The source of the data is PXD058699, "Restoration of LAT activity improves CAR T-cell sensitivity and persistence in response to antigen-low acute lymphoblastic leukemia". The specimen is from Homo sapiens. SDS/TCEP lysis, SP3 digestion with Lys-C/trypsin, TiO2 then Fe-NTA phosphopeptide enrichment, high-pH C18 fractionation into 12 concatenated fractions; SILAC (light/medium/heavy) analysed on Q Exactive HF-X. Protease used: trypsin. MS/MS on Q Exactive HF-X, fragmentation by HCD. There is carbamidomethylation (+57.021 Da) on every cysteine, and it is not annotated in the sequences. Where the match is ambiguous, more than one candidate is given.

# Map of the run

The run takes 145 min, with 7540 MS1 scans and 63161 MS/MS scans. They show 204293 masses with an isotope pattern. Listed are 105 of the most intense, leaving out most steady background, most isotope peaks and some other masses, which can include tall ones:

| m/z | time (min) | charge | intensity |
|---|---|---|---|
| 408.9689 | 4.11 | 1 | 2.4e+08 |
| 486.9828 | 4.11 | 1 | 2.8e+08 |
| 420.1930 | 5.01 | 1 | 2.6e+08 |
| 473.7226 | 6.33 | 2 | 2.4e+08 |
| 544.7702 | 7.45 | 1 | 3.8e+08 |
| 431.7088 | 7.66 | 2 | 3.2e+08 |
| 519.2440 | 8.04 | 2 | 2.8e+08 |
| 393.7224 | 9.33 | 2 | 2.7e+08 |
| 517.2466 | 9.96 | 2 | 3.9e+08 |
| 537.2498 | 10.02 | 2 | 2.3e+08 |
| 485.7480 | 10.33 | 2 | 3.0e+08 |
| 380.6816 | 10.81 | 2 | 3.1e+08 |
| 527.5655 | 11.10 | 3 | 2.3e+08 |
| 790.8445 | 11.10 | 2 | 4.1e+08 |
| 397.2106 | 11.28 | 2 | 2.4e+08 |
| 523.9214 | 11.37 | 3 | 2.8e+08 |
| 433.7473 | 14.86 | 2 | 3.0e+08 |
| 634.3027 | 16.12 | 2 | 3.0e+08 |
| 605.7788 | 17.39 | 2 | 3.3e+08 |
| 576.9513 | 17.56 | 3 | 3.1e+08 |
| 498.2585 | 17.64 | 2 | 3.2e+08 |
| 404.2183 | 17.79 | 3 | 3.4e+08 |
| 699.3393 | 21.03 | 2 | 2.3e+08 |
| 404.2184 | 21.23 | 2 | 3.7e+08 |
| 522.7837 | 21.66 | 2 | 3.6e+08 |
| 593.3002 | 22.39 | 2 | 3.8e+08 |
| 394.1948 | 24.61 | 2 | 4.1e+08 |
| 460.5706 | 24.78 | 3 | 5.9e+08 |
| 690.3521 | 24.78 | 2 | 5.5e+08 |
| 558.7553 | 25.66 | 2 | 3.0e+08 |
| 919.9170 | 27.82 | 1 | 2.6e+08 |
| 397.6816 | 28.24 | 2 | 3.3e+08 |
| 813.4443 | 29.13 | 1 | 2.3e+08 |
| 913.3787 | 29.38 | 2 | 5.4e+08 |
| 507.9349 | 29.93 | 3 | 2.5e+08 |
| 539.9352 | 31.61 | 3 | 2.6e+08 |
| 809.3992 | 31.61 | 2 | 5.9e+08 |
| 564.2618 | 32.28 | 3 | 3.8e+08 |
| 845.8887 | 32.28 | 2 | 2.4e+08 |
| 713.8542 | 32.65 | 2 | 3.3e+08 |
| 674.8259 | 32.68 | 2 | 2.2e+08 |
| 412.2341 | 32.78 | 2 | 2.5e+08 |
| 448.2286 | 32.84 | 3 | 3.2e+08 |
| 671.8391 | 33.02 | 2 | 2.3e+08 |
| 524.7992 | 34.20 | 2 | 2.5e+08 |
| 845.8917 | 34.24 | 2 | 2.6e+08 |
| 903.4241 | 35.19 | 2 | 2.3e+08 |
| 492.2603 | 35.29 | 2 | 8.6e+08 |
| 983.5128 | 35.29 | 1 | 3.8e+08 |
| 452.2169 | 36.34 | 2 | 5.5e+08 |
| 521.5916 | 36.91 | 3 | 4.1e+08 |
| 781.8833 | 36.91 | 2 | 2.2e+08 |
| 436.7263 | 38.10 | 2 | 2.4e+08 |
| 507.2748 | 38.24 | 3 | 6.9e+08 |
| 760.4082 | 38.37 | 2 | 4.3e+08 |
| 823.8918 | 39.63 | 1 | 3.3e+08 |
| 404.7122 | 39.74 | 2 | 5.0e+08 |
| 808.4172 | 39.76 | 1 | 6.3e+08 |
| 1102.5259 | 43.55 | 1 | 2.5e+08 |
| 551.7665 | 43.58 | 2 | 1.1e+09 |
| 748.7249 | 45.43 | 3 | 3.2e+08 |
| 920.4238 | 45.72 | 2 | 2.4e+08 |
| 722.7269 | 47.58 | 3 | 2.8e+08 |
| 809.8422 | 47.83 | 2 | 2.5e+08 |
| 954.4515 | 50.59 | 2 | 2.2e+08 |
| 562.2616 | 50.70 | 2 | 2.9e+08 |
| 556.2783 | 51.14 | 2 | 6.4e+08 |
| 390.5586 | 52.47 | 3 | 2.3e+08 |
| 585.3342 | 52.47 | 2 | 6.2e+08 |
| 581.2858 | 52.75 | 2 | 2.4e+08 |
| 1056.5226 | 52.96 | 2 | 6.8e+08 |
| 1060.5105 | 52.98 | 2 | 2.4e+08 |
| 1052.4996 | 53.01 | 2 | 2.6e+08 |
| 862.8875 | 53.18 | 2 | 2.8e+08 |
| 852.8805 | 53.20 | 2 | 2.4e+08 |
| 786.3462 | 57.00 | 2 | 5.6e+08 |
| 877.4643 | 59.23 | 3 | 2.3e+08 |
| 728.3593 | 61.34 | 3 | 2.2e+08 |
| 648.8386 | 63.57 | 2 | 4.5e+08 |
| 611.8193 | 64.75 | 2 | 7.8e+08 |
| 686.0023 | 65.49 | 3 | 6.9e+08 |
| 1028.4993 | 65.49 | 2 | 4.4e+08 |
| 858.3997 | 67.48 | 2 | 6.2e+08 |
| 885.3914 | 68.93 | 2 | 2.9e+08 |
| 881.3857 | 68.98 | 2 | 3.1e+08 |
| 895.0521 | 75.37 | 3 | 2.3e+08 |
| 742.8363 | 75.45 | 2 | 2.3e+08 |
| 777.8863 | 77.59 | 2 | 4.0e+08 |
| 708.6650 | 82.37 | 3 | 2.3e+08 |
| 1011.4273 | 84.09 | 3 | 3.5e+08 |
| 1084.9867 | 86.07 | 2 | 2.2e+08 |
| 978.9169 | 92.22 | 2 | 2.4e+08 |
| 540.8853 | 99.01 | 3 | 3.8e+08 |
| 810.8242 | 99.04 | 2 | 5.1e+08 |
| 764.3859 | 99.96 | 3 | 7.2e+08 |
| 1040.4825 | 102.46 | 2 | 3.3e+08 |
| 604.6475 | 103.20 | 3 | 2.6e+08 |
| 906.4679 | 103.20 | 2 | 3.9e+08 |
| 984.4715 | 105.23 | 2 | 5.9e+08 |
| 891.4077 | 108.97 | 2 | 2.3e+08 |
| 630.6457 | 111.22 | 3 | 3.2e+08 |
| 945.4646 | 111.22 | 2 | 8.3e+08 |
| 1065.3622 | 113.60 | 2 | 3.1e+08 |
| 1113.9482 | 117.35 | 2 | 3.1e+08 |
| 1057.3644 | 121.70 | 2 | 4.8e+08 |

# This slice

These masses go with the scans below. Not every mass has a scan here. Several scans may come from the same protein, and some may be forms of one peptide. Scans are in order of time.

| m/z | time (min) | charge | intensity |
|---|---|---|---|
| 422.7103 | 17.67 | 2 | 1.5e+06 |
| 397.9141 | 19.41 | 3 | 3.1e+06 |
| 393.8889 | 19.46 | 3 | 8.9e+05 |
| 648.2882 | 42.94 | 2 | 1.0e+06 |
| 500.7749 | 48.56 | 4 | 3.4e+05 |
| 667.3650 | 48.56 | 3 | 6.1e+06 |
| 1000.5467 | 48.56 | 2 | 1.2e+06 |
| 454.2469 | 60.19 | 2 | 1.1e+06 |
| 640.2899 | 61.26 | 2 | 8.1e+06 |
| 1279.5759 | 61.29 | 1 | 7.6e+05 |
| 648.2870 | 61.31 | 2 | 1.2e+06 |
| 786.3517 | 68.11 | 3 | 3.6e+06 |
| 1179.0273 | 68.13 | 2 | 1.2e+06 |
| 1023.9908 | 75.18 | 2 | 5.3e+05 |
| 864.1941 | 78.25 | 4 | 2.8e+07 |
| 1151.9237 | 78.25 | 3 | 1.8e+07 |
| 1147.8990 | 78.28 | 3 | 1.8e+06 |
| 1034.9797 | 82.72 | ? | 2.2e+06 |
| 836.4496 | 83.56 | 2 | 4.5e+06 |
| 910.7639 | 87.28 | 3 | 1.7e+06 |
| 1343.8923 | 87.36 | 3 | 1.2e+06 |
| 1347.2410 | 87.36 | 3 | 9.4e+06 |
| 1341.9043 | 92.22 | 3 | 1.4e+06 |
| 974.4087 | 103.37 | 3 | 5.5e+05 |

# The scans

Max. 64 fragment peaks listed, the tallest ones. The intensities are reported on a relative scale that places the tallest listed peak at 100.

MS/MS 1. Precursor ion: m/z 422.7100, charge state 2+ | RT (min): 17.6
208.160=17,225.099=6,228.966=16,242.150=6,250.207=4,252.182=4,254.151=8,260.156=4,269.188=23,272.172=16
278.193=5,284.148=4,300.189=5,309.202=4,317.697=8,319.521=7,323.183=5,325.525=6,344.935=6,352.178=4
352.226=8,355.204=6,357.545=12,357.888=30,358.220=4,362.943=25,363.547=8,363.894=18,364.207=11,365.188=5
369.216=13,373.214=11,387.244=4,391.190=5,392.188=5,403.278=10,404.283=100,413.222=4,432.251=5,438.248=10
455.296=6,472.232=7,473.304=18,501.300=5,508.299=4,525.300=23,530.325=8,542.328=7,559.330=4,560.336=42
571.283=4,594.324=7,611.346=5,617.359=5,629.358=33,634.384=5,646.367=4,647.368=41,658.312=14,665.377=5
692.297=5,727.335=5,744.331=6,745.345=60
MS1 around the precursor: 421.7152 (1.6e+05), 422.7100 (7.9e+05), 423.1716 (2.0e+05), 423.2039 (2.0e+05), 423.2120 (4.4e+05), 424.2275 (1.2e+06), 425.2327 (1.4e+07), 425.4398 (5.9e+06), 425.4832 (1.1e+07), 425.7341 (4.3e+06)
What each peak is: y_2 at 250.207 | int. PGV at 254.151 | y_4 at 404.283 | y_5-H3PO4 at 473.304 | y_6-H3PO4 at 560.336 | y_5 at 571.283 | y_7-H3PO4 at 647.368 | y_6 at 658.312 | y_7-H2O at 727.335 | y_7 at 745.345
Candidate: VSSS[Phospho]PGVK[Label:2H(4)]
Estimated confidence: 99%

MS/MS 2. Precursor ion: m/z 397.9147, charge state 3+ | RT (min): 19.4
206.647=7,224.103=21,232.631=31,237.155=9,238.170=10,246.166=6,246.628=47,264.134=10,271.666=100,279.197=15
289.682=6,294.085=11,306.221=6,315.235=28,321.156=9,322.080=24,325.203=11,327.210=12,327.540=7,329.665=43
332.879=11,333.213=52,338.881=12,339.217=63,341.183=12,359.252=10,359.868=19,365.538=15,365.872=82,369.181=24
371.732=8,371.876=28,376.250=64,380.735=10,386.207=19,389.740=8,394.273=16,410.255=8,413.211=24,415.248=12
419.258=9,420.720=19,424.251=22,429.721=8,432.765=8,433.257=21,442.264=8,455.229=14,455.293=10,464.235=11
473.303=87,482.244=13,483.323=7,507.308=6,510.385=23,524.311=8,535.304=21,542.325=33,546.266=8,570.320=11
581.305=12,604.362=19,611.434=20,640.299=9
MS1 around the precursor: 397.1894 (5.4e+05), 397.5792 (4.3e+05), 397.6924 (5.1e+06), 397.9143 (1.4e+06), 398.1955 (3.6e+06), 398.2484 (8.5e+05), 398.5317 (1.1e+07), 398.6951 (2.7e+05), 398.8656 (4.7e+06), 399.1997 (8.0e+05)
What each peak is: -
Candidate: none found

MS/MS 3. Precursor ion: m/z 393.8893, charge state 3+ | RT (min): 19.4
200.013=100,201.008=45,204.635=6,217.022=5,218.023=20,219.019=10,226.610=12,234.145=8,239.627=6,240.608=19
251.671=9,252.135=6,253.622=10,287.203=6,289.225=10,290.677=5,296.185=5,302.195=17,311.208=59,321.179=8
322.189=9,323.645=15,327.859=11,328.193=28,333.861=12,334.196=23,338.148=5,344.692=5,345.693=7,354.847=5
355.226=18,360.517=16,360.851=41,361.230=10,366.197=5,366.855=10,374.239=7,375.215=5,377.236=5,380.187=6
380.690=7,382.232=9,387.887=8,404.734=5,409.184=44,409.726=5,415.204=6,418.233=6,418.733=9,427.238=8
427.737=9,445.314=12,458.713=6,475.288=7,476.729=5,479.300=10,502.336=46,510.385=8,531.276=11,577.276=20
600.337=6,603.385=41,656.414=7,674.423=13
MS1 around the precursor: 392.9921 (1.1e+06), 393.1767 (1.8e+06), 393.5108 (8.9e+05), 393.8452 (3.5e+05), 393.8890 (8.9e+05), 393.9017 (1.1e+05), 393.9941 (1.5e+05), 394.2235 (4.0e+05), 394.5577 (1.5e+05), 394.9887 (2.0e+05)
What each peak is: -
Candidate: unknown

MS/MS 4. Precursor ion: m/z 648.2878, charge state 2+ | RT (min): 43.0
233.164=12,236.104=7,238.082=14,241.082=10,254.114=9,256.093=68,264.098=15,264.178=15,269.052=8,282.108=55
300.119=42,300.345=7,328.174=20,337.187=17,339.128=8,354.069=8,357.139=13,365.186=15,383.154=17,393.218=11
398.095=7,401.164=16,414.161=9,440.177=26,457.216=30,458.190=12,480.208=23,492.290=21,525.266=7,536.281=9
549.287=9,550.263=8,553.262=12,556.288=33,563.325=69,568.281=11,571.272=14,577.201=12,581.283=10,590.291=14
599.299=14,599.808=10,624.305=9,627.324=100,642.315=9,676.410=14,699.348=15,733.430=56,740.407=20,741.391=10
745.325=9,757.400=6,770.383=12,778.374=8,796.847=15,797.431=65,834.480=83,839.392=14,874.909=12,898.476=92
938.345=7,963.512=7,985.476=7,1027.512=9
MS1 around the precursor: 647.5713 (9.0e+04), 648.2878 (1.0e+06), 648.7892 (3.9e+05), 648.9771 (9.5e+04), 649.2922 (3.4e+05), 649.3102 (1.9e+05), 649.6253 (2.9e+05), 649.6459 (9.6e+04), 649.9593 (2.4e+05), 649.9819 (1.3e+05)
What each peak is: y_2-CH4SO at 264.178 | b_2 at 269.052 | b_3-H3PO4 at 300.119 | y_2 at 328.174 | y_3-CH4SO at 393.218 | b_3 at 398.095 | b_4-H3PO4 at 401.164 | y_3 at 457.216 | b_5-H3PO4 at 458.190 | y_4-CH4SO at 492.290 | y_4 at 556.288 | y_5-CH4SO at 563.325 | b_6-H3PO4 at 571.272 | p-H3PO4^2 at 599.299 | y_5 at 627.324 | b_7-H3PO4 at 642.315 | y_6-CH4SO at 676.410 | y_7-CH4SO at 733.430 | y_6 at 740.407 | y_7 at 797.431 | y_8-CH4SO at 834.480 | y_8 at 898.476 | y_9 at 1027.512
Candidate: S[Phospho]TETGIAVEM[Oxidation]R[Label:13C(6)]
Estimated confidence: 65%
Also possible: ST[Phospho]ETGIAVEM[Oxidation]R[Label:13C(6)] (prob. 25%); S[Phospho]TETGLAVEM[Oxidation]R[Label:13C(6)] (prob. 5%)

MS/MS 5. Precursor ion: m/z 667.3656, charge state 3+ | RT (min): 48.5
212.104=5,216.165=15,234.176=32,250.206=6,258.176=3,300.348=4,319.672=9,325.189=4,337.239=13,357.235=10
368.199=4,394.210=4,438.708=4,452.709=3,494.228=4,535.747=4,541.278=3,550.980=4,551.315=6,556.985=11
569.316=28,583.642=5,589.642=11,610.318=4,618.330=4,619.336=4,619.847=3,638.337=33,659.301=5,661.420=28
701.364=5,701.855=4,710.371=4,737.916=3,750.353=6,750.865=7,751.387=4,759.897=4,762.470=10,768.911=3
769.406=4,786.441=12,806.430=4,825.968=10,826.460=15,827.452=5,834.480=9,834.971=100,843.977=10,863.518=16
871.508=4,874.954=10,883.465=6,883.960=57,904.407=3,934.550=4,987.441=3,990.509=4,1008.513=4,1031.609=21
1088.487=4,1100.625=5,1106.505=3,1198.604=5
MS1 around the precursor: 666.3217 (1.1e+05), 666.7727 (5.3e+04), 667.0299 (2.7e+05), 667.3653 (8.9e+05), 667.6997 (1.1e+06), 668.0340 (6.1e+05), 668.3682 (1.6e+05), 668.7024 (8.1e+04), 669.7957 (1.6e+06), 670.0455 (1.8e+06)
What each peak is: int. PN at 212.104 | b_2-H2O at 216.165 | b_2 at 234.176 | y_2 at 250.206 | int. PNI at 325.189 | y_3 at 337.239 | int. PPR[Label:13C(6)] at 357.235 | int. PPR[Label:13C(6)]PD at 569.316 | y_16^3 at 589.642 | y_6 at 661.420 | y_14-H3PO4^2 at 737.916 | y_7 at 762.470 | y_15-H3PO4^2 at 786.441 | y_16-H3PO4^2 at 834.971 | y_8 at 863.518 | b_8-H3PO4 at 871.508 | y_16-H2O^2 at 874.954 | y_16^2 at 883.960 | y_9 at 934.550 | y_10 at 1031.609 | y_11-H3PO4 at 1100.625 | y_11 at 1198.604
Candidate: TK[Label:2H(4)]PPR[Label:13C(6)]PDS[Phospho]PATTPNISVK[Label:2H(4)]
Estimated confidence: 99%

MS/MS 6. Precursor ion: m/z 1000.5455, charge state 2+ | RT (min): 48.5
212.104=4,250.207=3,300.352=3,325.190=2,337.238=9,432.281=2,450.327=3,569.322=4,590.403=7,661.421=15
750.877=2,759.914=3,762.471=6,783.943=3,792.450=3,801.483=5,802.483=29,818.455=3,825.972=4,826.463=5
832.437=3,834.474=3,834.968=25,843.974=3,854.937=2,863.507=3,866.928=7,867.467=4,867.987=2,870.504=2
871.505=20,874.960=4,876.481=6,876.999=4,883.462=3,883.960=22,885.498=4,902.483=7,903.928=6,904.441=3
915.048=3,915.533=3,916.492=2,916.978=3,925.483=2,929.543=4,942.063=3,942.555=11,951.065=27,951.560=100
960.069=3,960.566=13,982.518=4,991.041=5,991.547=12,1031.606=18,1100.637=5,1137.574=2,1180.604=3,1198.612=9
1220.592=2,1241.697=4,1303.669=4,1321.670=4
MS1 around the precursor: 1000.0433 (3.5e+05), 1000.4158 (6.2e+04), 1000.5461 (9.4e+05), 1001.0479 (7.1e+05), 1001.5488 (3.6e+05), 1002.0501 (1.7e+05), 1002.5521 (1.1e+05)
Same neutral mass as scan 5, in a different charge state and at about the same time. Shared peaks include scan 5's y_2, y_3, y_6, y_7, y_8, y_10, y_11 and y_16^2.
What each peak is: int. PN at 212.104 | y_2 at 250.207 | int. PNI at 325.190 | y_3 at 337.238 | y_4 at 450.327 | b_5 at 590.403 | y_6 at 661.421 | y_7 at 762.471 | b_7 at 802.483 | b_15^2 at 832.437 | y_16-H3PO4^2 at 834.968 | y_8 at 863.507 | b_16-H2O^2 at 866.928 | b_8-H3PO4 at 871.505 | y_16-H2O^2 at 874.960 | b_17-H3PO4^2 at 876.481 | y_16^2 at 883.960 | b_17-NH3^2 at 916.978 | b_17^2 at 925.483 | p-H3PO4^2 at 951.560 | p-H2O^2 at 991.547 | y_10 at 1031.606 | y_11-H3PO4 at 1100.637 | b_10 at 1137.574 | y_11-H2O at 1180.604 | y_11 at 1198.612 | b_11-H2O at 1220.592 | b_12-H3PO4 at 1241.697 | b_12-H2O at 1321.670
Candidate: TK[Label:2H(4)]PPR[Label:13C(6)]PDS[Phospho]PATTPNISVK[Label:2H(4)]
Estimated confidence: 99%

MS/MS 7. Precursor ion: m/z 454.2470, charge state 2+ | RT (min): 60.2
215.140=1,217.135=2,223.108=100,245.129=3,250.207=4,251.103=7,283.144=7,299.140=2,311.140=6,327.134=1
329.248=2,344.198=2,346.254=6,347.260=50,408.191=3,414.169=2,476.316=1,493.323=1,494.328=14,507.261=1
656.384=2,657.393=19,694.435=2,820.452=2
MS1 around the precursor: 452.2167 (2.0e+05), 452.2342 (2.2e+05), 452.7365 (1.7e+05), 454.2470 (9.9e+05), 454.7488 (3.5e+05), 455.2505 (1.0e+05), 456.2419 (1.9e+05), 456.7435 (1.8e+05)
What each peak is: int. FP-CO at 217.135 | a_2 at 223.108 | int. FP at 245.129 | y_2 at 250.207 | b_2 at 251.103 | int. YF-CO at 283.144 | int. YY-CO at 299.140 | int. YF at 311.140 | int. YY at 327.134 | y_3-H2O at 329.248 | int. FPV at 344.198 | y_3 at 347.260 | int. YFP at 408.191 | b_3 at 414.169 | y_4-H2O at 476.316 | y_4 at 494.328 | int. YFPV at 507.261 | y_5 at 657.393 | y_6 at 820.452
Candidate: SYYFPVK[Label:2H(4)]
Estimated confidence: 99%

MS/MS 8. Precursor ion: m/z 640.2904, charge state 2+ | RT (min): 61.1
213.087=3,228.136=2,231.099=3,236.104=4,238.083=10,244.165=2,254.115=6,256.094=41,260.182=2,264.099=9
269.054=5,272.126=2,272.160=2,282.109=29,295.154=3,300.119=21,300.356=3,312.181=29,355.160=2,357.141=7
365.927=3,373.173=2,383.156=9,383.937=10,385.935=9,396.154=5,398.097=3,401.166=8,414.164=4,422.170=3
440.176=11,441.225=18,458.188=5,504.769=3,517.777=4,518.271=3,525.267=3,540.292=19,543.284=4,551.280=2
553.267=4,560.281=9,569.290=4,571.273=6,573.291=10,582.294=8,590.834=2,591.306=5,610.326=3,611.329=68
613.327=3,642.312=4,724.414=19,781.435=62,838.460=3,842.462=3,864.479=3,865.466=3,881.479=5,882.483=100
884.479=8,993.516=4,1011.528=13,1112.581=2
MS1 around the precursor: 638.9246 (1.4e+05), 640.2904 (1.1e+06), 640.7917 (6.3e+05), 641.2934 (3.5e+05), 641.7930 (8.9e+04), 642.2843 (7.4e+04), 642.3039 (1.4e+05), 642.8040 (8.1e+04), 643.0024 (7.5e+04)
What each peak is: int. TE-H2O at 213.087 | int. TE at 231.099 | b_2 at 269.054 | int. TGI at 272.160 | y_2-NH3 at 295.154 | b_3-H3PO4 at 300.119 | y_2 at 312.181 | b_3 at 398.097 | b_4-H3PO4 at 401.166 | y_3 at 441.225 | b_5-H3PO4 at 458.188 | y_4 at 540.292 | b_6-H3PO4 at 571.273 | p-H3PO4^2 at 591.306 | y_5 at 611.329 | b_7-H3PO4 at 642.312 | y_6 at 724.414 | y_7 at 781.435 | y_8-H2O at 864.479 | y_8 at 882.483 | y_9-H2O at 993.516 | y_9 at 1011.528 | y_10 at 1112.581
Candidate: S[Phospho]TETGIAVEMR[Label:13C(6)]
Estimated confidence: 85%
Also possible: S[Phospho]TETGLAVEMR[Label:13C(6)] (prob. 5%); ST[Phospho]ETGIAVEMR[Label:13C(6)] (prob. 5%)

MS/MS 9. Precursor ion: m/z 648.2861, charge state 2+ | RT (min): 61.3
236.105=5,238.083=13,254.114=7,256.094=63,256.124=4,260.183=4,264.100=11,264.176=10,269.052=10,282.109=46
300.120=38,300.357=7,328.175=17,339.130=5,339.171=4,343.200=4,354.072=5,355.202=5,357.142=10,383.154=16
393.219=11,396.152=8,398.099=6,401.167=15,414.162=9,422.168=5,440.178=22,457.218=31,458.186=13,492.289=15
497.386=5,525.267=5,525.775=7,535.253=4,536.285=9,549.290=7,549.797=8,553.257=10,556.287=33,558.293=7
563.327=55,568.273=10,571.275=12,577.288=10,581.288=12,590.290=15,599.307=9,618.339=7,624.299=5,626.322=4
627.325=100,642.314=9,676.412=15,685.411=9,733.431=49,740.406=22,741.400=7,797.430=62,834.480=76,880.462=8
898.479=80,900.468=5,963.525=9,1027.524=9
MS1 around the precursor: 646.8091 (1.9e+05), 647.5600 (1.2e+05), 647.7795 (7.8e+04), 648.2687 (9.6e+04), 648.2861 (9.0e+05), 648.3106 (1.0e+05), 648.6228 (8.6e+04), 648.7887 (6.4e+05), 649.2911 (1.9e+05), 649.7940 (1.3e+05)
Compared with scan 8, the neutral mass is about 15.99 Da heavier. Shared peaks include that scan's b_2 and b_3. Shifted by that mass: that scan's y_2 to 328.175, y_3 to 457.218, y_4 to 556.287, y_5 to 627.325, y_6 to 740.406.
What each peak is: y_2-CH4SO at 264.176 | b_2 at 269.052 | b_3-H3PO4 at 300.120 | y_2 at 328.175 | int. TGIA at 343.200 | y_3-CH4SO at 393.219 | b_3 at 398.099 | b_4-H3PO4 at 401.167 | y_3 at 457.218 | b_5-H3PO4 at 458.186 | y_4-CH4SO at 492.289 | y_4 at 556.287 | y_5-CH4SO at 563.327 | b_6-H3PO4 at 571.275 | y_5 at 627.325 | b_7-H3PO4 at 642.314 | y_6-CH4SO at 676.412 | y_7-CH4SO at 733.431 | y_6 at 740.406 | y_7 at 797.430 | y_8-CH4SO at 834.480 | y_8-H2O at 880.462 | y_8 at 898.479 | y_9-CH4SO at 963.525 | y_9 at 1027.524
Candidate: S[Phospho]TETGIAVEM[Oxidation]R[Label:13C(6)]
Estimated confidence: 65%
Also possible: ST[Phospho]ETGIAVEM[Oxidation]R[Label:13C(6)] (prob. 25%); S[Phospho]TETGLAVEM[Oxidation]R[Label:13C(6)] (prob. 5%)

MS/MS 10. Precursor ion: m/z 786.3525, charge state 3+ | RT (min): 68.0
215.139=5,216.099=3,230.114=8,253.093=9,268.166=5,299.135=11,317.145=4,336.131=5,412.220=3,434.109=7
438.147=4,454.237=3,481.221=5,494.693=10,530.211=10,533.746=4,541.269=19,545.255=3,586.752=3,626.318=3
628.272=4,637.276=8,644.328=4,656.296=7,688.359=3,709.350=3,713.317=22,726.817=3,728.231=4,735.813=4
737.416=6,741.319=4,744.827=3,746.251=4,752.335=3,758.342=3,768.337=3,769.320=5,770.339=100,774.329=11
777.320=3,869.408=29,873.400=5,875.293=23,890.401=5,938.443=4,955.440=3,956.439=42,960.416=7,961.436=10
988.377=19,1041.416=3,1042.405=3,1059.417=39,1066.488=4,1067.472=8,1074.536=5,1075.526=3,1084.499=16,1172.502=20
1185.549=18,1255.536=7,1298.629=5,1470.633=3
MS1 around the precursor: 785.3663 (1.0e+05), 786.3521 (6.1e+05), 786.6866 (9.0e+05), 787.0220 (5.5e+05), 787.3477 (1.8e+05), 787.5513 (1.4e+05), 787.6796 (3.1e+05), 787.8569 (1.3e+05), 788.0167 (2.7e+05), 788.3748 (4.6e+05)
What each peak is: int. LT at 215.139 | int. SQ at 216.099 | int. TQ at 230.114 | b_2 at 253.093 | int. TQS-H2O at 299.135 | int. TQS at 317.145 | b_3-H3PO4 at 336.131 | b_3 at 434.109 | b_7^2 at 438.147 | y_4 at 454.237 | b_9-H3PO4^2 at 481.221 | b_8^2 at 494.693 | b_9^2 at 530.211 | y_11-H2O^2 at 533.746 | y_5 at 541.269 | b_10^2 at 586.752 | int. PSQELA at 626.318 | b_11-H2O^2 at 628.272 | b_11^2 at 637.276 | y_6 at 656.296 | y_7 at 713.317 | b_13-H2O^2 at 735.813 | b_13^2 at 744.827 | b_6 at 746.251 | y_8-H2O at 752.335 | y_8 at 770.339 | b_7-H3PO4 at 777.320 | y_9 at 869.408 | b_7 at 875.293 | b_8-H3PO4 at 890.401 | y_10 at 956.439 | b_9-H3PO4 at 961.436 | b_8 at 988.377 | b_9 at 1059.417 | y_11-H2O at 1066.488 | y_11-NH3 at 1067.472 | y_11 at 1084.499 | b_10 at 1172.502 | y_12 at 1185.549 | b_11-H2O at 1255.536 | y_13 at 1298.629 | b_13-H2O at 1470.633
Candidate: DHT[Phospho]PSQELALTQSVGGDSSADR[Label:13C(6)]
Estimated confidence: 98%

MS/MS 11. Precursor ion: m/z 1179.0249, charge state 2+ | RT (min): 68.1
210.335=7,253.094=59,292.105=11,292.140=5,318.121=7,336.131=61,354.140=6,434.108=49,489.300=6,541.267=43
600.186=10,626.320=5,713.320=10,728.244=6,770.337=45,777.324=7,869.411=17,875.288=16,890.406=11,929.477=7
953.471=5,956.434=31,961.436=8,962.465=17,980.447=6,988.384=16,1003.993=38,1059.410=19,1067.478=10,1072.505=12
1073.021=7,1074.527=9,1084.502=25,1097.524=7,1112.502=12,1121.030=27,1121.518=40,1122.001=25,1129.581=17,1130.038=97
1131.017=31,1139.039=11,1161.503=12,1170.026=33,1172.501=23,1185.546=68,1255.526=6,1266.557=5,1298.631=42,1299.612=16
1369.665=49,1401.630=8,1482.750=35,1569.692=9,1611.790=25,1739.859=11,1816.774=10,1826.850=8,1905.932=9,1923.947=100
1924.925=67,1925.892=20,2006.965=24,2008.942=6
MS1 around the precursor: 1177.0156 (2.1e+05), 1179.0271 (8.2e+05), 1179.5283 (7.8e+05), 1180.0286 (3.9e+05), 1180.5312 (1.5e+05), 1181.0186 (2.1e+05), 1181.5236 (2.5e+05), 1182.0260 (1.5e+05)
The same neutral mass as scan 10, at another charge and at about the same time. The peaks in common include that scan's y_5, y_7, y_8, y_9, y_10, y_11, y_12 and y_13.
What each peak is: b_2 at 253.094 | b_3-H3PO4 at 336.131 | b_3 at 434.108 | y_5 at 541.267 | b_5-H2O at 600.186 | int. PSQELA at 626.320 | y_7 at 713.320 | b_6-H2O at 728.244 | y_8 at 770.337 | b_7-H3PO4 at 777.324 | y_9 at 869.411 | b_7 at 875.288 | b_8-H3PO4 at 890.406 | y_19-H2O^2 at 953.471 | y_10 at 956.434 | b_9-H3PO4 at 961.436 | y_19^2 at 962.465 | b_8 at 988.384 | y_20-H3PO4^2 at 1003.993 | b_9 at 1059.410 | y_11-NH3 at 1067.478 | y_21-H3PO4^2 at 1072.505 | b_10-H3PO4 at 1074.527 | y_11 at 1084.502 | y_21-H2O^2 at 1112.502 | y_21^2 at 1121.518 | p-H3PO4^2 at 1130.038 | p-H2O^2 at 1170.026 | b_10 at 1172.501 | y_12 at 1185.546 | b_11-H2O at 1255.526 | y_13 at 1298.631 | y_14 at 1369.665 | b_12 at 1401.630 | y_15 at 1482.750 | b_14-H2O at 1569.692 | y_16 at 1611.790 | y_17 at 1739.859 | b_17 at 1816.774 | y_18 at 1826.850 | y_19-H2O at 1905.932 | y_19 at 1923.947 | y_20-H3PO4 at 2006.965
Candidate: DHT[Phospho]PSQELALTQSVGGDSSADR[Label:13C(6)]
Estimated confidence: 98%

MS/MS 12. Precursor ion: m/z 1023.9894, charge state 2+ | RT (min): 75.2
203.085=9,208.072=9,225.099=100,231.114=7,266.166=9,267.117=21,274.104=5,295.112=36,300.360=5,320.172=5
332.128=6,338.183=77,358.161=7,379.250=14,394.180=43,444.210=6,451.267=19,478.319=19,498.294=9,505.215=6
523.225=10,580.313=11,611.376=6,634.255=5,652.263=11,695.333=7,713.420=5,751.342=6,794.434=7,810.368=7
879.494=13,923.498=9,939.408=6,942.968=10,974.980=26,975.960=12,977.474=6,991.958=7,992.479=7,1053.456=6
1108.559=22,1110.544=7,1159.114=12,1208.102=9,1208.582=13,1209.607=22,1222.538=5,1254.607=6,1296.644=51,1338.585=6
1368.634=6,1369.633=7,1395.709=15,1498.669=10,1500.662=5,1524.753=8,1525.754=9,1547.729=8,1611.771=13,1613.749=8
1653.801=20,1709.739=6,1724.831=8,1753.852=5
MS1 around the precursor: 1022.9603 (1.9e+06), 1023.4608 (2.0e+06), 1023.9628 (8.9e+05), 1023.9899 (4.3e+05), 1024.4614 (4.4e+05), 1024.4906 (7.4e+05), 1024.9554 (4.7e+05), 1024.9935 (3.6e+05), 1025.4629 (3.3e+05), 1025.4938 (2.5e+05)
What each peak is: -
Candidate: none found

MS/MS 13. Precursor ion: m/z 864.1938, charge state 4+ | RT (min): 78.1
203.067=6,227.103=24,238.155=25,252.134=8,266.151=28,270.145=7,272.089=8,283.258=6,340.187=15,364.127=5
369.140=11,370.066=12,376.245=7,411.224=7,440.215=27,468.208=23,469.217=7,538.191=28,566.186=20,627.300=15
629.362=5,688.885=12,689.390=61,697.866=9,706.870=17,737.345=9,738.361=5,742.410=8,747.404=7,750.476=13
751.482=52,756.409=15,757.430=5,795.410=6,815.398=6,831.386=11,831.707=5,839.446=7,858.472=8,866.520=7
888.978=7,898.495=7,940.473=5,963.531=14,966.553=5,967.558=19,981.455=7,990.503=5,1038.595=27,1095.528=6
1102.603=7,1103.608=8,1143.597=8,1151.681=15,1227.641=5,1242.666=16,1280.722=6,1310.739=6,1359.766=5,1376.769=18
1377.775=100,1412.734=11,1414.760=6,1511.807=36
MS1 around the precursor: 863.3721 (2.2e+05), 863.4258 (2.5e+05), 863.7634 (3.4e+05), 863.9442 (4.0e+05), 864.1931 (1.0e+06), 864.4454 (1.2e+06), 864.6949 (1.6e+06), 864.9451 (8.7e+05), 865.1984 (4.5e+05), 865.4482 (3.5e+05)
What each peak is: b_2 at 203.067 | int. PE at 227.103 | int. PTA-H2O at 252.134 | int. PTA at 270.145 | b_3-H3PO4 at 272.089 | y_2 at 283.258 | int. PEL at 340.187 | int. S[Phospho]PV at 364.127 | b_4-H3PO4 at 369.140 | b_3 at 370.066 | y_6^2 at 376.245 | int. PELA at 411.224 | b_5-H3PO4 at 468.208 | a_5 at 538.191 | b_5 at 566.186 | int. PELATD at 627.300 | y_12^2 at 689.390 | b_8-H3PO4 at 737.345 | y_6 at 751.482 | b_21-H3PO4^2 at 940.473 | y_29^3 at 963.531 | y_8 at 967.558 | y_9 at 1038.595 | y_10 at 1151.681 | y_11 at 1280.722 | y_12-H2O at 1359.766 | y_12 at 1377.775
Candidate: SDS[Phospho]PVPTAPTSGGPK[Label:2H(4)]PSTASAVPELATDPELEK[Label:2H(4)]K[Label:2H(4)]
Estimated confidence: 85%

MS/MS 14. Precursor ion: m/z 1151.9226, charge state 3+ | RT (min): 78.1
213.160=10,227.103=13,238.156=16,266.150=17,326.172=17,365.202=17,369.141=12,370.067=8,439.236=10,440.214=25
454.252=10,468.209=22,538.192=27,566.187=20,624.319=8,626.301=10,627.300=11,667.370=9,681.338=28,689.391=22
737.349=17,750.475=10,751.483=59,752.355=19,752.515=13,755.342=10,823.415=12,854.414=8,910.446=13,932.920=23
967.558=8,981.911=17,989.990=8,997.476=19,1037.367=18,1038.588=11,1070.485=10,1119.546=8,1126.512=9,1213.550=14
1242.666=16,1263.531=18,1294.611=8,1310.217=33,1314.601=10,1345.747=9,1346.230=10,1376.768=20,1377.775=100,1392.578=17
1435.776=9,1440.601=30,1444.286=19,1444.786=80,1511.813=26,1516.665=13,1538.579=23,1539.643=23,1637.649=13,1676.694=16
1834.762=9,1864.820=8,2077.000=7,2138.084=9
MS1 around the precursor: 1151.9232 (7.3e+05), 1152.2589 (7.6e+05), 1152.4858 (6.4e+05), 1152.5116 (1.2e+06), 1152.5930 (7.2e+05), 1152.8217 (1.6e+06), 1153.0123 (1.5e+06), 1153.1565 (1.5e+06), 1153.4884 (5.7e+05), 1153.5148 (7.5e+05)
Same neutral mass as scan 13, at another charge and at about the same time. The peaks in common include that scan's b_3, b_5, y_6, y_8, y_9, y_12 and y_12^2.
What each peak is: int. VPE at 326.172 | b_4-H3PO4 at 369.141 | b_3 at 370.067 | b_5-H3PO4 at 468.209 | a_5 at 538.192 | b_5 at 566.187 | int. PELATD at 627.300 | y_12^2 at 689.391 | b_8-H3PO4 at 737.349 | y_6 at 751.483 | y_8 at 967.558 | b_22-H3PO4^2 at 989.990 | y_9 at 1038.588 | b_27^2 at 1294.611 | y_26^2 at 1310.217 | y_27^2 at 1345.747 | y_12 at 1377.775 | y_29-H2O^2 at 1435.776 | y_29^2 at 1444.786 | b_22 at 2077.000
Candidate: SDS[Phospho]PVPTAPTSGGPK[Label:2H(4)]PSTASAVPELATDPELEK[Label:2H(4)]K[Label:2H(4)]
Estimated confidence: 55%
Also possible: S[Phospho]DSPVPTAPTSGGPK[Label:2H(4)]PSTASAVPELATDPELEK[Label:2H(4)]K[Label:2H(4)] (prob. 35%)
The doubt is over which residue is modified.

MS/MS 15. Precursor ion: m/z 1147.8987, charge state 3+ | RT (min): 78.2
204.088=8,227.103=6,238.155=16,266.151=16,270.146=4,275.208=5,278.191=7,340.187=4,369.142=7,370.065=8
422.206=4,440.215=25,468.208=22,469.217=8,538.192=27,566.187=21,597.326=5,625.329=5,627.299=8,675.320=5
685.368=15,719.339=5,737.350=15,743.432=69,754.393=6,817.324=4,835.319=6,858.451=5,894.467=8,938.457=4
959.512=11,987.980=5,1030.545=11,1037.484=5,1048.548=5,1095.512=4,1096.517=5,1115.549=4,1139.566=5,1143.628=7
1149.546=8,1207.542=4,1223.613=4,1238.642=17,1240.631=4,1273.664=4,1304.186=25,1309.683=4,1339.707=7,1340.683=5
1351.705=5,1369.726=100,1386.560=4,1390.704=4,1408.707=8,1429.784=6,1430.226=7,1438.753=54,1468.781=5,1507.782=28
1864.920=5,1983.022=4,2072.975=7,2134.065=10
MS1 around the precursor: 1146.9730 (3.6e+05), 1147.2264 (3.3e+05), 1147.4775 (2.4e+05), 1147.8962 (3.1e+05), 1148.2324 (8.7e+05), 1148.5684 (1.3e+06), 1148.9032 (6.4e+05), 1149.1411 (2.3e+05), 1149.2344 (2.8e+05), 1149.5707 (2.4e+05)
What each peak is: int. PE at 227.103 | int. PTA at 270.146 | y_2 at 275.208 | int. PEL at 340.187 | b_4-H3PO4 at 369.142 | b_3 at 370.065 | b_5-H3PO4 at 468.208 | a_5 at 538.192 | b_5 at 566.187 | int. PELEK at 597.326 | int. PELATD at 627.299 | y_12^2 at 685.368 | b_8-H3PO4 at 737.350 | y_6 at 743.432 | b_8-H2O at 817.324 | b_8 at 835.319 | y_7 at 858.451 | b_21-H3PO4^2 at 938.457 | y_8 at 959.512 | b_22-H3PO4^2 at 987.980 | y_9 at 1030.545 | y_10 at 1143.628 | y_26^2 at 1304.186 | y_27^2 at 1339.707 | y_12-H2O at 1351.705 | y_12 at 1369.726 | y_29-NH3^2 at 1430.226 | y_29^2 at 1438.753 | y_13 at 1468.781 | y_19 at 1983.022 | b_22 at 2072.975
Candidate: SDS[Phospho]PVPTAPTSGGPKPSTASAVPELATDPELEKK
Estimated confidence: 70%
Also possible: S[Phospho]DSPVPTAPTSGGPKPSTASAVPELATDPELEKK (prob. 20%)
The doubt is over which residue is modified.

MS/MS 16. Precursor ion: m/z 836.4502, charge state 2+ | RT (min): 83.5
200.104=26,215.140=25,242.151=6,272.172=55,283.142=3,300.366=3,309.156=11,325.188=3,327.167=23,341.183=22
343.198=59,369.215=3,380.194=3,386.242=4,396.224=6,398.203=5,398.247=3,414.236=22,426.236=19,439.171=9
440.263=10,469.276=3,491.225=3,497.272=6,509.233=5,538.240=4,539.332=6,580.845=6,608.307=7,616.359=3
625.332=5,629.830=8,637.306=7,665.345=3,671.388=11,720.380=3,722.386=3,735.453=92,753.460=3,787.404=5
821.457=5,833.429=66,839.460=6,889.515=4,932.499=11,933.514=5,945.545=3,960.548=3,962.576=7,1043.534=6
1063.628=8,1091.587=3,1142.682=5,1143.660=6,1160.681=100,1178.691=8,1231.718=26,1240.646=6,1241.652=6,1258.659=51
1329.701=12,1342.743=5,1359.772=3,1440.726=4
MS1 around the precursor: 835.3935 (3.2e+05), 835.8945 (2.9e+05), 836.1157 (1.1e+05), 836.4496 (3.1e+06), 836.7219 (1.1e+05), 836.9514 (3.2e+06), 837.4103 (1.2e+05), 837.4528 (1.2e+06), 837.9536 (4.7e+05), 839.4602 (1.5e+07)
What each peak is: int. QA at 200.104 | b_2 at 215.140 | int. IQ at 242.151 | y_2 at 272.172 | int. PTQ-H2O at 309.156 | b_3-H2O at 325.188 | int. PTQ at 327.167 | b_3 at 343.198 | a_4 at 386.242 | b_4-H2O at 396.224 | int. QAPT at 398.203 | b_4 at 414.236 | int. PTQV at 426.236 | y_3 at 439.171 | y_4-H3PO4 at 440.263 | y_4 at 538.240 | y_5-H3PO4 at 539.332 | y_11-H3PO4^2 at 580.845 | y_12-H3PO4^2 at 616.359 | y_11^2 at 629.830 | y_5 at 637.306 | y_12^2 at 665.345 | y_13-H2O^2 at 720.380 | b_7-H2O at 722.386 | y_7-H3PO4 at 735.453 | b_8-H2O at 821.457 | y_7 at 833.429 | b_8 at 839.460 | y_8 at 932.499 | y_9-H3PO4 at 962.576 | y_9-NH3 at 1043.534 | y_10-H3PO4 at 1063.628 | y_11-H3PO4 at 1160.681 | y_12-H3PO4 at 1231.718 | y_11-H2O at 1240.646 | y_11-H2O 13C at 1241.652 | y_11 at 1258.659 | y_12 at 1329.701 | y_13-H3PO4 at 1359.772 | y_13-NH3 at 1440.726
Candidate: TIQAPTQVPVVVS[Phospho]PR
Estimated confidence: 99%

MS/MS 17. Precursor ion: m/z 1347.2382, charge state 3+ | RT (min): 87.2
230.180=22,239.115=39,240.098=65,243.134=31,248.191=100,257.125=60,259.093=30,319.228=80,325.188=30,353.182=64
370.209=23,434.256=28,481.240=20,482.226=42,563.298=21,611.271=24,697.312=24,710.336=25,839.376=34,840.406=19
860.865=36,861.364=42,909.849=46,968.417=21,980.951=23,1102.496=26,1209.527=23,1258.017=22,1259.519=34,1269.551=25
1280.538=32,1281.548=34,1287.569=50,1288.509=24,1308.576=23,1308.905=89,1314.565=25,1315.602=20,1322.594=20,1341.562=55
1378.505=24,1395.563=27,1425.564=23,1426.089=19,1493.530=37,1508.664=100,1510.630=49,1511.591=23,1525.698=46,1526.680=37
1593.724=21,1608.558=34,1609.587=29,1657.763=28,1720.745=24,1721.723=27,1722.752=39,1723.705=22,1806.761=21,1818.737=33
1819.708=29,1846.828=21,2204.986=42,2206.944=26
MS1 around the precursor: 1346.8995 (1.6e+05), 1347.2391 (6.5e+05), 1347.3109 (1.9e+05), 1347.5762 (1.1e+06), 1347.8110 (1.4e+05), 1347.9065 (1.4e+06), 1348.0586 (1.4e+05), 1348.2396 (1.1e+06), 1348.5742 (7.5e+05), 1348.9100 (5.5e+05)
What each peak is: y_2-H2O at 230.180 | b_2-H2O at 239.115 | b_2-NH3 at 240.098 | int. LE at 243.134 | y_2 at 248.191 | b_2 at 257.125 | int. EE at 259.093 | y_3 at 319.228 | int. NPL at 325.188 | b_3-NH3 at 353.182 | b_3 at 370.209 | y_4 at 434.256 | b_4-H2O at 481.240 | b_4-NH3 at 482.226 | y_5 at 563.298 | b_5-NH3 at 611.271 | int. PQIDEN at 697.312 | y_6 at 710.336 | y_7 at 839.376 | y_15-H3PO4^2 at 860.865 | y_15-H3PO4^2 13C at 861.364 | y_15^2 at 909.849 | y_8 at 968.417 | b_16-H2O^2 at 980.951 | b_18-H2O^2 at 1102.496 | y_21^2 at 1258.017 | b_10-NH3 at 1259.519 | y_11-H3PO4 at 1280.538 | y_11-H3PO4 13C at 1281.548 | p-H3PO4^3 at 1314.565 | b_22-H2O^2 at 1322.594 | p-NH3^3 at 1341.562 | y_11 at 1378.505 | y_12-H3PO4 at 1395.563 | y_12 at 1493.530 | b_12-NH3 at 1508.664 | b_12 at 1525.698 | y_13 at 1608.558 | b_18-NH3 at 2204.986
Candidate: QQLEEEEENFSR[Label:13C(6)]PQIDENPLDDNS[Phospho]EEEM[Oxidation]EDAPK[Label:2H(4)]
Estimated confidence: 90%

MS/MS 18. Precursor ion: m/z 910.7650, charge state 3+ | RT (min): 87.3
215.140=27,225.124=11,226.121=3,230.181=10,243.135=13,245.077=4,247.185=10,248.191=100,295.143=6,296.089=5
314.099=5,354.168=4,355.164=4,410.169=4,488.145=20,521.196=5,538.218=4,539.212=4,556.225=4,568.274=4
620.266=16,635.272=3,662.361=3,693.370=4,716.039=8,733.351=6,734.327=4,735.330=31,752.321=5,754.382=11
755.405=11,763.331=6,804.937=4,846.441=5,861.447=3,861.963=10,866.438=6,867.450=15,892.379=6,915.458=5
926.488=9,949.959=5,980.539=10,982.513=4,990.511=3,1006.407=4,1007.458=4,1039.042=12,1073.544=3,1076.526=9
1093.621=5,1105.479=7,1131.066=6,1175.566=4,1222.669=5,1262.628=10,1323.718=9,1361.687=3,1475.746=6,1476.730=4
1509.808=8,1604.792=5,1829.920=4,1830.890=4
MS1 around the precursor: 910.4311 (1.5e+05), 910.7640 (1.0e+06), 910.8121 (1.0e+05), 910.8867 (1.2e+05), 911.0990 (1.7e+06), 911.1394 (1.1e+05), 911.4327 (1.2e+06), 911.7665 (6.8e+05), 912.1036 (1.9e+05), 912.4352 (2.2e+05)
What each peak is: a_2 at 215.140 | b_2-H2O at 225.124 | int. PQ at 226.121 | y_2-H2O at 230.181 | b_2 at 243.135 | int. ED at 245.077 | y_2 at 248.191 | b_3-H2O at 354.168 | int. PQE at 355.164 | int. PCDD at 488.145 | b_5-H3PO4 at 556.225 | int. PQENV at 568.274 | y_5-H2O at 620.266 | y_11^2 at 662.361 | y_6 at 735.330 | y_13^2 at 755.405 | y_14^2 at 804.937 | y_15^2 at 861.963 | y_7 at 867.450 | y_16^2 at 926.488 | y_8 at 980.539 | y_17^2 at 990.511 | y_18^2 at 1039.042 | y_19-H3PO4^2 at 1073.544 | y_9 at 1093.621 | y_20-H3PO4^2 at 1131.066 | y_10 at 1222.669 | y_11 at 1323.718 | y_13 at 1509.808
Candidate: ELEDS[Phospho]PQENVSVTEIIK[Label:2H(4)]PCDDPK[Label:2H(4)]
Estimated confidence: 99%

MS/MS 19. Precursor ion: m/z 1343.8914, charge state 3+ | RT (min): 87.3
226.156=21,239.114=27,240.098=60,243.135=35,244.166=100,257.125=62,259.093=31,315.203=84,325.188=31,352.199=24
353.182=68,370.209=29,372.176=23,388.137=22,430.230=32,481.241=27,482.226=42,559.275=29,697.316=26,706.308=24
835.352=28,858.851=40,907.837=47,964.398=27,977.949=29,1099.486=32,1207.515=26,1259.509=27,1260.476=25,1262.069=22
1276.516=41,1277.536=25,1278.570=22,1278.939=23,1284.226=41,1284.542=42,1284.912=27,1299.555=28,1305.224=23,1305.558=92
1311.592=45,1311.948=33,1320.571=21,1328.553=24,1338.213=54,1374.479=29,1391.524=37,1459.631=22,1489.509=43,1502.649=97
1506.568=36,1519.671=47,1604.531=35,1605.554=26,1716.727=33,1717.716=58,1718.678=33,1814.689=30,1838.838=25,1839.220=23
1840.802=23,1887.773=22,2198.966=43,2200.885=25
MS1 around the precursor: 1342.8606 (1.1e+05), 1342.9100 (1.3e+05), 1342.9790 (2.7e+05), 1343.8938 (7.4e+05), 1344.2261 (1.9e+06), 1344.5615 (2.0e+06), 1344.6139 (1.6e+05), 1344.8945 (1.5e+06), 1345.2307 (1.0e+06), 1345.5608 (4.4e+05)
What each peak is: y_2-H2O at 226.156 | b_2-H2O at 239.114 | b_2-NH3 at 240.098 | int. LE at 243.135 | y_2 at 244.166 | b_2 at 257.125 | int. EE at 259.093 | y_3 at 315.203 | int. NPL at 325.188 | b_3-H2O at 352.199 | b_3-NH3 at 353.182 | b_3 at 370.209 | int. LEE at 372.176 | int. EEE at 388.137 | y_4 at 430.230 | b_4-H2O at 481.241 | b_4-NH3 at 482.226 | y_5 at 559.275 | int. PQIDEN at 697.316 | y_6 at 706.308 | y_7 at 835.352 | y_15-H3PO4^2 at 858.851 | y_15^2 at 907.837 | y_8 at 964.398 | b_16-H2O^2 at 977.949 | b_18-H2O^2 at 1099.486 | b_10-NH3 at 1259.509 | b_21-H2O^2 at 1262.069 | p-NH3^3 at 1338.213 | y_11 at 1374.479 | y_12-H3PO4 at 1391.524 | y_12 at 1489.509 | b_12-NH3 at 1502.649 | y_13-H3PO4 at 1506.568 | b_12 at 1519.671 | y_13 at 1604.531 | y_15 at 1814.689 | b_18-NH3 at 2198.966
Candidate: QQLEEEEENFSRPQIDENPLDDNS[Phospho]EEEM[Oxidation]EDAPK
Estimated confidence: 90%

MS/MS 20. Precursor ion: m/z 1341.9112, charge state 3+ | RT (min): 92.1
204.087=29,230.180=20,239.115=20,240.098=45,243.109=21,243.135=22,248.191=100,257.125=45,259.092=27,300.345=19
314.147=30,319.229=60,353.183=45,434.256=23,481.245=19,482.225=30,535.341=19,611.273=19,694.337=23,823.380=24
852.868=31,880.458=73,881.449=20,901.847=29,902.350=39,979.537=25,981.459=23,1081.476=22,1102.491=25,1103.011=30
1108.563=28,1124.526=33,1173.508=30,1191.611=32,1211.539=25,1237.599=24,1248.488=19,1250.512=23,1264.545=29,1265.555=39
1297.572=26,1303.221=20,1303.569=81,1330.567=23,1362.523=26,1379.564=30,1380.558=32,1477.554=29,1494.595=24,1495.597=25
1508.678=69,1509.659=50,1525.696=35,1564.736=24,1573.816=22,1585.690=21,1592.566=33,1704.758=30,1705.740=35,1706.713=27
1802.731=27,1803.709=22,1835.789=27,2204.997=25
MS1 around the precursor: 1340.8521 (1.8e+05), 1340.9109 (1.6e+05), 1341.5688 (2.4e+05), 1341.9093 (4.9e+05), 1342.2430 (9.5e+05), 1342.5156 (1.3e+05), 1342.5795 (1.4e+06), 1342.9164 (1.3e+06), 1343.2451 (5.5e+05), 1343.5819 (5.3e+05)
Relative to scan 17, the neutral mass is about 15.98 Da lighter. Shared peaks include that scan's b_2, b_12, y_2, y_3 and y_4. Shifted by that mass, divided by the ion's charge: that scan's y_7 to 823.380, y_11 to 1362.523, y_12 to 1477.554, y_13 to 1592.566, y_15^2 to 901.847.
What each peak is: y_2-H2O at 230.180 | b_2-H2O at 239.115 | b_2-NH3 at 240.098 | int. LE at 243.135 | y_2 at 248.191 | b_2 at 257.125 | int. EE at 259.092 | y_3 at 319.229 | b_3-NH3 at 353.183 | y_4 at 434.256 | b_4-H2O at 481.245 | b_4-NH3 at 482.225 | b_5-NH3 at 611.273 | y_6 at 694.337 | y_7 at 823.380 | y_15-H3PO4^2 at 852.868 | y_15^2 at 901.847 | y_15^2 13C at 902.350 | b_16-NH3^2 at 981.459 | y_9 at 1081.476 | b_18-H2O^2 at 1102.491 | y_10 at 1248.488 | y_11-H3PO4 at 1264.545 | b_21-NH3^2 at 1265.555 | y_11 at 1362.523 | y_12-H3PO4 at 1379.564 | y_12-H3PO4 13C at 1380.558 | y_12 at 1477.554 | y_13-H3PO4 at 1494.595 | y_13-H3PO4 13C at 1495.597 | b_12-NH3 at 1508.678 | b_12 at 1525.696 | y_13 at 1592.566 | y_15 at 1802.731 | b_18-NH3 at 2204.997
Candidate: QQLEEEEENFSR[Label:13C(6)]PQIDENPLDDNS[Phospho]EEEMEDAPK[Label:2H(4)]
Estimated confidence: 90%

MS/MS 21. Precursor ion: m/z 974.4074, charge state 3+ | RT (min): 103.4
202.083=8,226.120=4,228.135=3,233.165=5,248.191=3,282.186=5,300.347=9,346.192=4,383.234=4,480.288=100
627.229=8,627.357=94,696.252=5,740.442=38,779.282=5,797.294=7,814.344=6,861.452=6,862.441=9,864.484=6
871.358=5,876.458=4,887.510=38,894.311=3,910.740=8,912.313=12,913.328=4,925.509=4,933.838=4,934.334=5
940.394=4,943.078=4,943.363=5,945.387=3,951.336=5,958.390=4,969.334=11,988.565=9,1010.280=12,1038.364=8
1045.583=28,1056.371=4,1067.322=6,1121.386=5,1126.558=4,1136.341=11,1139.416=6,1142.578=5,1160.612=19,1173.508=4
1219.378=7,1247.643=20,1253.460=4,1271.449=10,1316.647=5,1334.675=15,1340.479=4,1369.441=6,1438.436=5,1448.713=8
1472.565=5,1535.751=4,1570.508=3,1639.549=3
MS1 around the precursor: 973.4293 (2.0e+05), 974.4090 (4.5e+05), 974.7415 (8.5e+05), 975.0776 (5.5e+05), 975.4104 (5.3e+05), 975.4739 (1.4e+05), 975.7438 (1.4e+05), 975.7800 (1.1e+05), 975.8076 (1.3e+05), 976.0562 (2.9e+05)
What each peak is: int. NS at 202.083 | y_2 at 282.186 | y_3 at 383.234 | y_4 at 480.288 | b_5-NH3 at 627.229 | y_5 at 627.357 | y_6 at 740.442 | y_7 at 887.510 | y_8 at 988.565 | y_9 at 1045.583 | b_9-NH3 at 1067.322 | b_21-NH3^2 at 1139.416 | y_10 at 1160.612 | y_11 at 1247.643 | y_12-H2O at 1316.647 | y_12 at 1334.675 | b_12-NH3 at 1369.441 | y_13 at 1448.713 | y_14 at 1535.751 | b_14-NH3 at 1570.508
Candidate: QGS[Phospho]R[Label:13C(6)]ES[Phospho]TDGSTNSNSSDGTFIFPTTR[Label:13C(6)]
Estimated confidence: 40%
Also possible: QGS[Phospho]R[Label:13C(6)]EST[Phospho]DGSTNSNSSDGTFIFPTTR[Label:13C(6)] (prob. 20%); QGSR[Label:13C(6)]ES[Phospho]T[Phospho]DGSTNSNSSDGTFIFPTTR[Label:13C(6)] (prob. 10%); QGS[Phospho]R[Label:13C(6)]ESTDGS[Phospho]TNSNSSDGTFIFPTTR[Label:13C(6)] (prob. 10%)
The doubt is over which residue is modified.

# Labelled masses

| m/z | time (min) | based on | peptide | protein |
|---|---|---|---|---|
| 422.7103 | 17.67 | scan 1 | VSSS[Phospho]PGVK[Label:2H(4)] | ELF1 |
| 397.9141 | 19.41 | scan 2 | unlabelled | - |
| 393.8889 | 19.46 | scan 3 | unlabelled | - |
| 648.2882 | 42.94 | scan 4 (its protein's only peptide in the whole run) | S[Phospho]TETGIAVEM[Oxidation]R[Label:13C(6)] (site uncertain) | RIMS3 (or a close relative) (rests on one peptide) |
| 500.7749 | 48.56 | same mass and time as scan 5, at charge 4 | TK[Label:2H(4)]PPR[Label:13C(6)]PDS[Phospho]PATTPNISVK[Label:2H(4)] | ELF1 |
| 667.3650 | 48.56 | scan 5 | TK[Label:2H(4)]PPR[Label:13C(6)]PDS[Phospho]PATTPNISVK[Label:2H(4)] | ELF1 |
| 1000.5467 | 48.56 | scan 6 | TK[Label:2H(4)]PPR[Label:13C(6)]PDS[Phospho]PATTPNISVK[Label:2H(4)] | ELF1 |
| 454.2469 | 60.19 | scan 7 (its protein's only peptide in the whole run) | SYYFPVK[Label:2H(4)] | SF3B3 (rests on one peptide) |
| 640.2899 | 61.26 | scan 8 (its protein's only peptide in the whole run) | S[Phospho]TETGIAVEMR[Label:13C(6)] (site uncertain) | RIMS3 (or a close relative) (rests on one peptide) |
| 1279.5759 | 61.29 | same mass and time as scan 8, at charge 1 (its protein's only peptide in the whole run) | S[Phospho]TETGIAVEMR[Label:13C(6)] (site uncertain) | RIMS3 (or a close relative) (rests on one peptide) |
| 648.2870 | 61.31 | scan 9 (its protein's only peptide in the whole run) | S[Phospho]TETGIAVEM[Oxidation]R[Label:13C(6)] (site uncertain) | RIMS3 (or a close relative) (rests on one peptide) |
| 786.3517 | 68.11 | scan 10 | DHT[Phospho]PSQELALTQSVGGDSSADR[Label:13C(6)] | METTL3 |
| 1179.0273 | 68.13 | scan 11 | DHT[Phospho]PSQELALTQSVGGDSSADR[Label:13C(6)] | METTL3 |
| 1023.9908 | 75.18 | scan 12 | unlabelled | - |
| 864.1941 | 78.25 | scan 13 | SDS[Phospho]PVPTAPTSGGPK[Label:2H(4)]PSTASAVPELATDPELEK[Label:2H(4)]K[Label:2H(4)] | METTL3 |
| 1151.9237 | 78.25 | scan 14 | SDS[Phospho]PVPTAPTSGGPK[Label:2H(4)]PSTASAVPELATDPELEK[Label:2H(4)]K[Label:2H(4)] (site uncertain) | METTL3 |
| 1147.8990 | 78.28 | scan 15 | SDS[Phospho]PVPTAPTSGGPKPSTASAVPELATDPELEKK (site uncertain) | METTL3 |
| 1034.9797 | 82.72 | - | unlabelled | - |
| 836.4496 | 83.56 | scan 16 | TIQAPTQVPVVVS[Phospho]PR | ELF1 |
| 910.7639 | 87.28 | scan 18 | ELEDS[Phospho]PQENVSVTEIIK[Label:2H(4)]PCDDPK[Label:2H(4)] | DNAJC21 |
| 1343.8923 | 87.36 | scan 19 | QQLEEEEENFSRPQIDENPLDDNS[Phospho]EEEM[Oxidation]EDAPK | DNAJC21 |
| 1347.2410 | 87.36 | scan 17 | QQLEEEEENFSR[Label:13C(6)]PQIDENPLDDNS[Phospho]EEEM[Oxidation]EDAPK[Label:2H(4)] | DNAJC21 |
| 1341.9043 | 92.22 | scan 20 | QQLEEEEENFSR[Label:13C(6)]PQIDENPLDDNS[Phospho]EEEMEDAPK[Label:2H(4)] | DNAJC21 |
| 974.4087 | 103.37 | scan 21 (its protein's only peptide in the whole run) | QGS[Phospho]R[Label:13C(6)]ES[Phospho]TDGSTNSNSSDGTFIFPTTR[Label:13C(6)] (only a guess) | RIMS3, if the peptide is right (rests on one peptide) |

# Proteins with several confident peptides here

- Scans 1, 5, 6 and 16: 3 peptides of ETS-related transcription factor Elf-1 (ELF1, P32519). These scans cover residues 180-197, 331-338 and 420-434 of its 619 residues.
- Scans 10, 11, 13, 14 and 15: 2 peptides of N(6)-adenosine-methyltransferase catalytic subunit METTL3 (METTL3, Q86U44). These scans cover residues 48-81 and 346-367 of its 580 residues.
- Scans 17, 18, 19 and 20: 2 peptides of DnaJ homolog subfamily C member 21 (DNAJC21, Q5F1R6). These scans cover residues 347-379 and 426-448 of its 531 residues.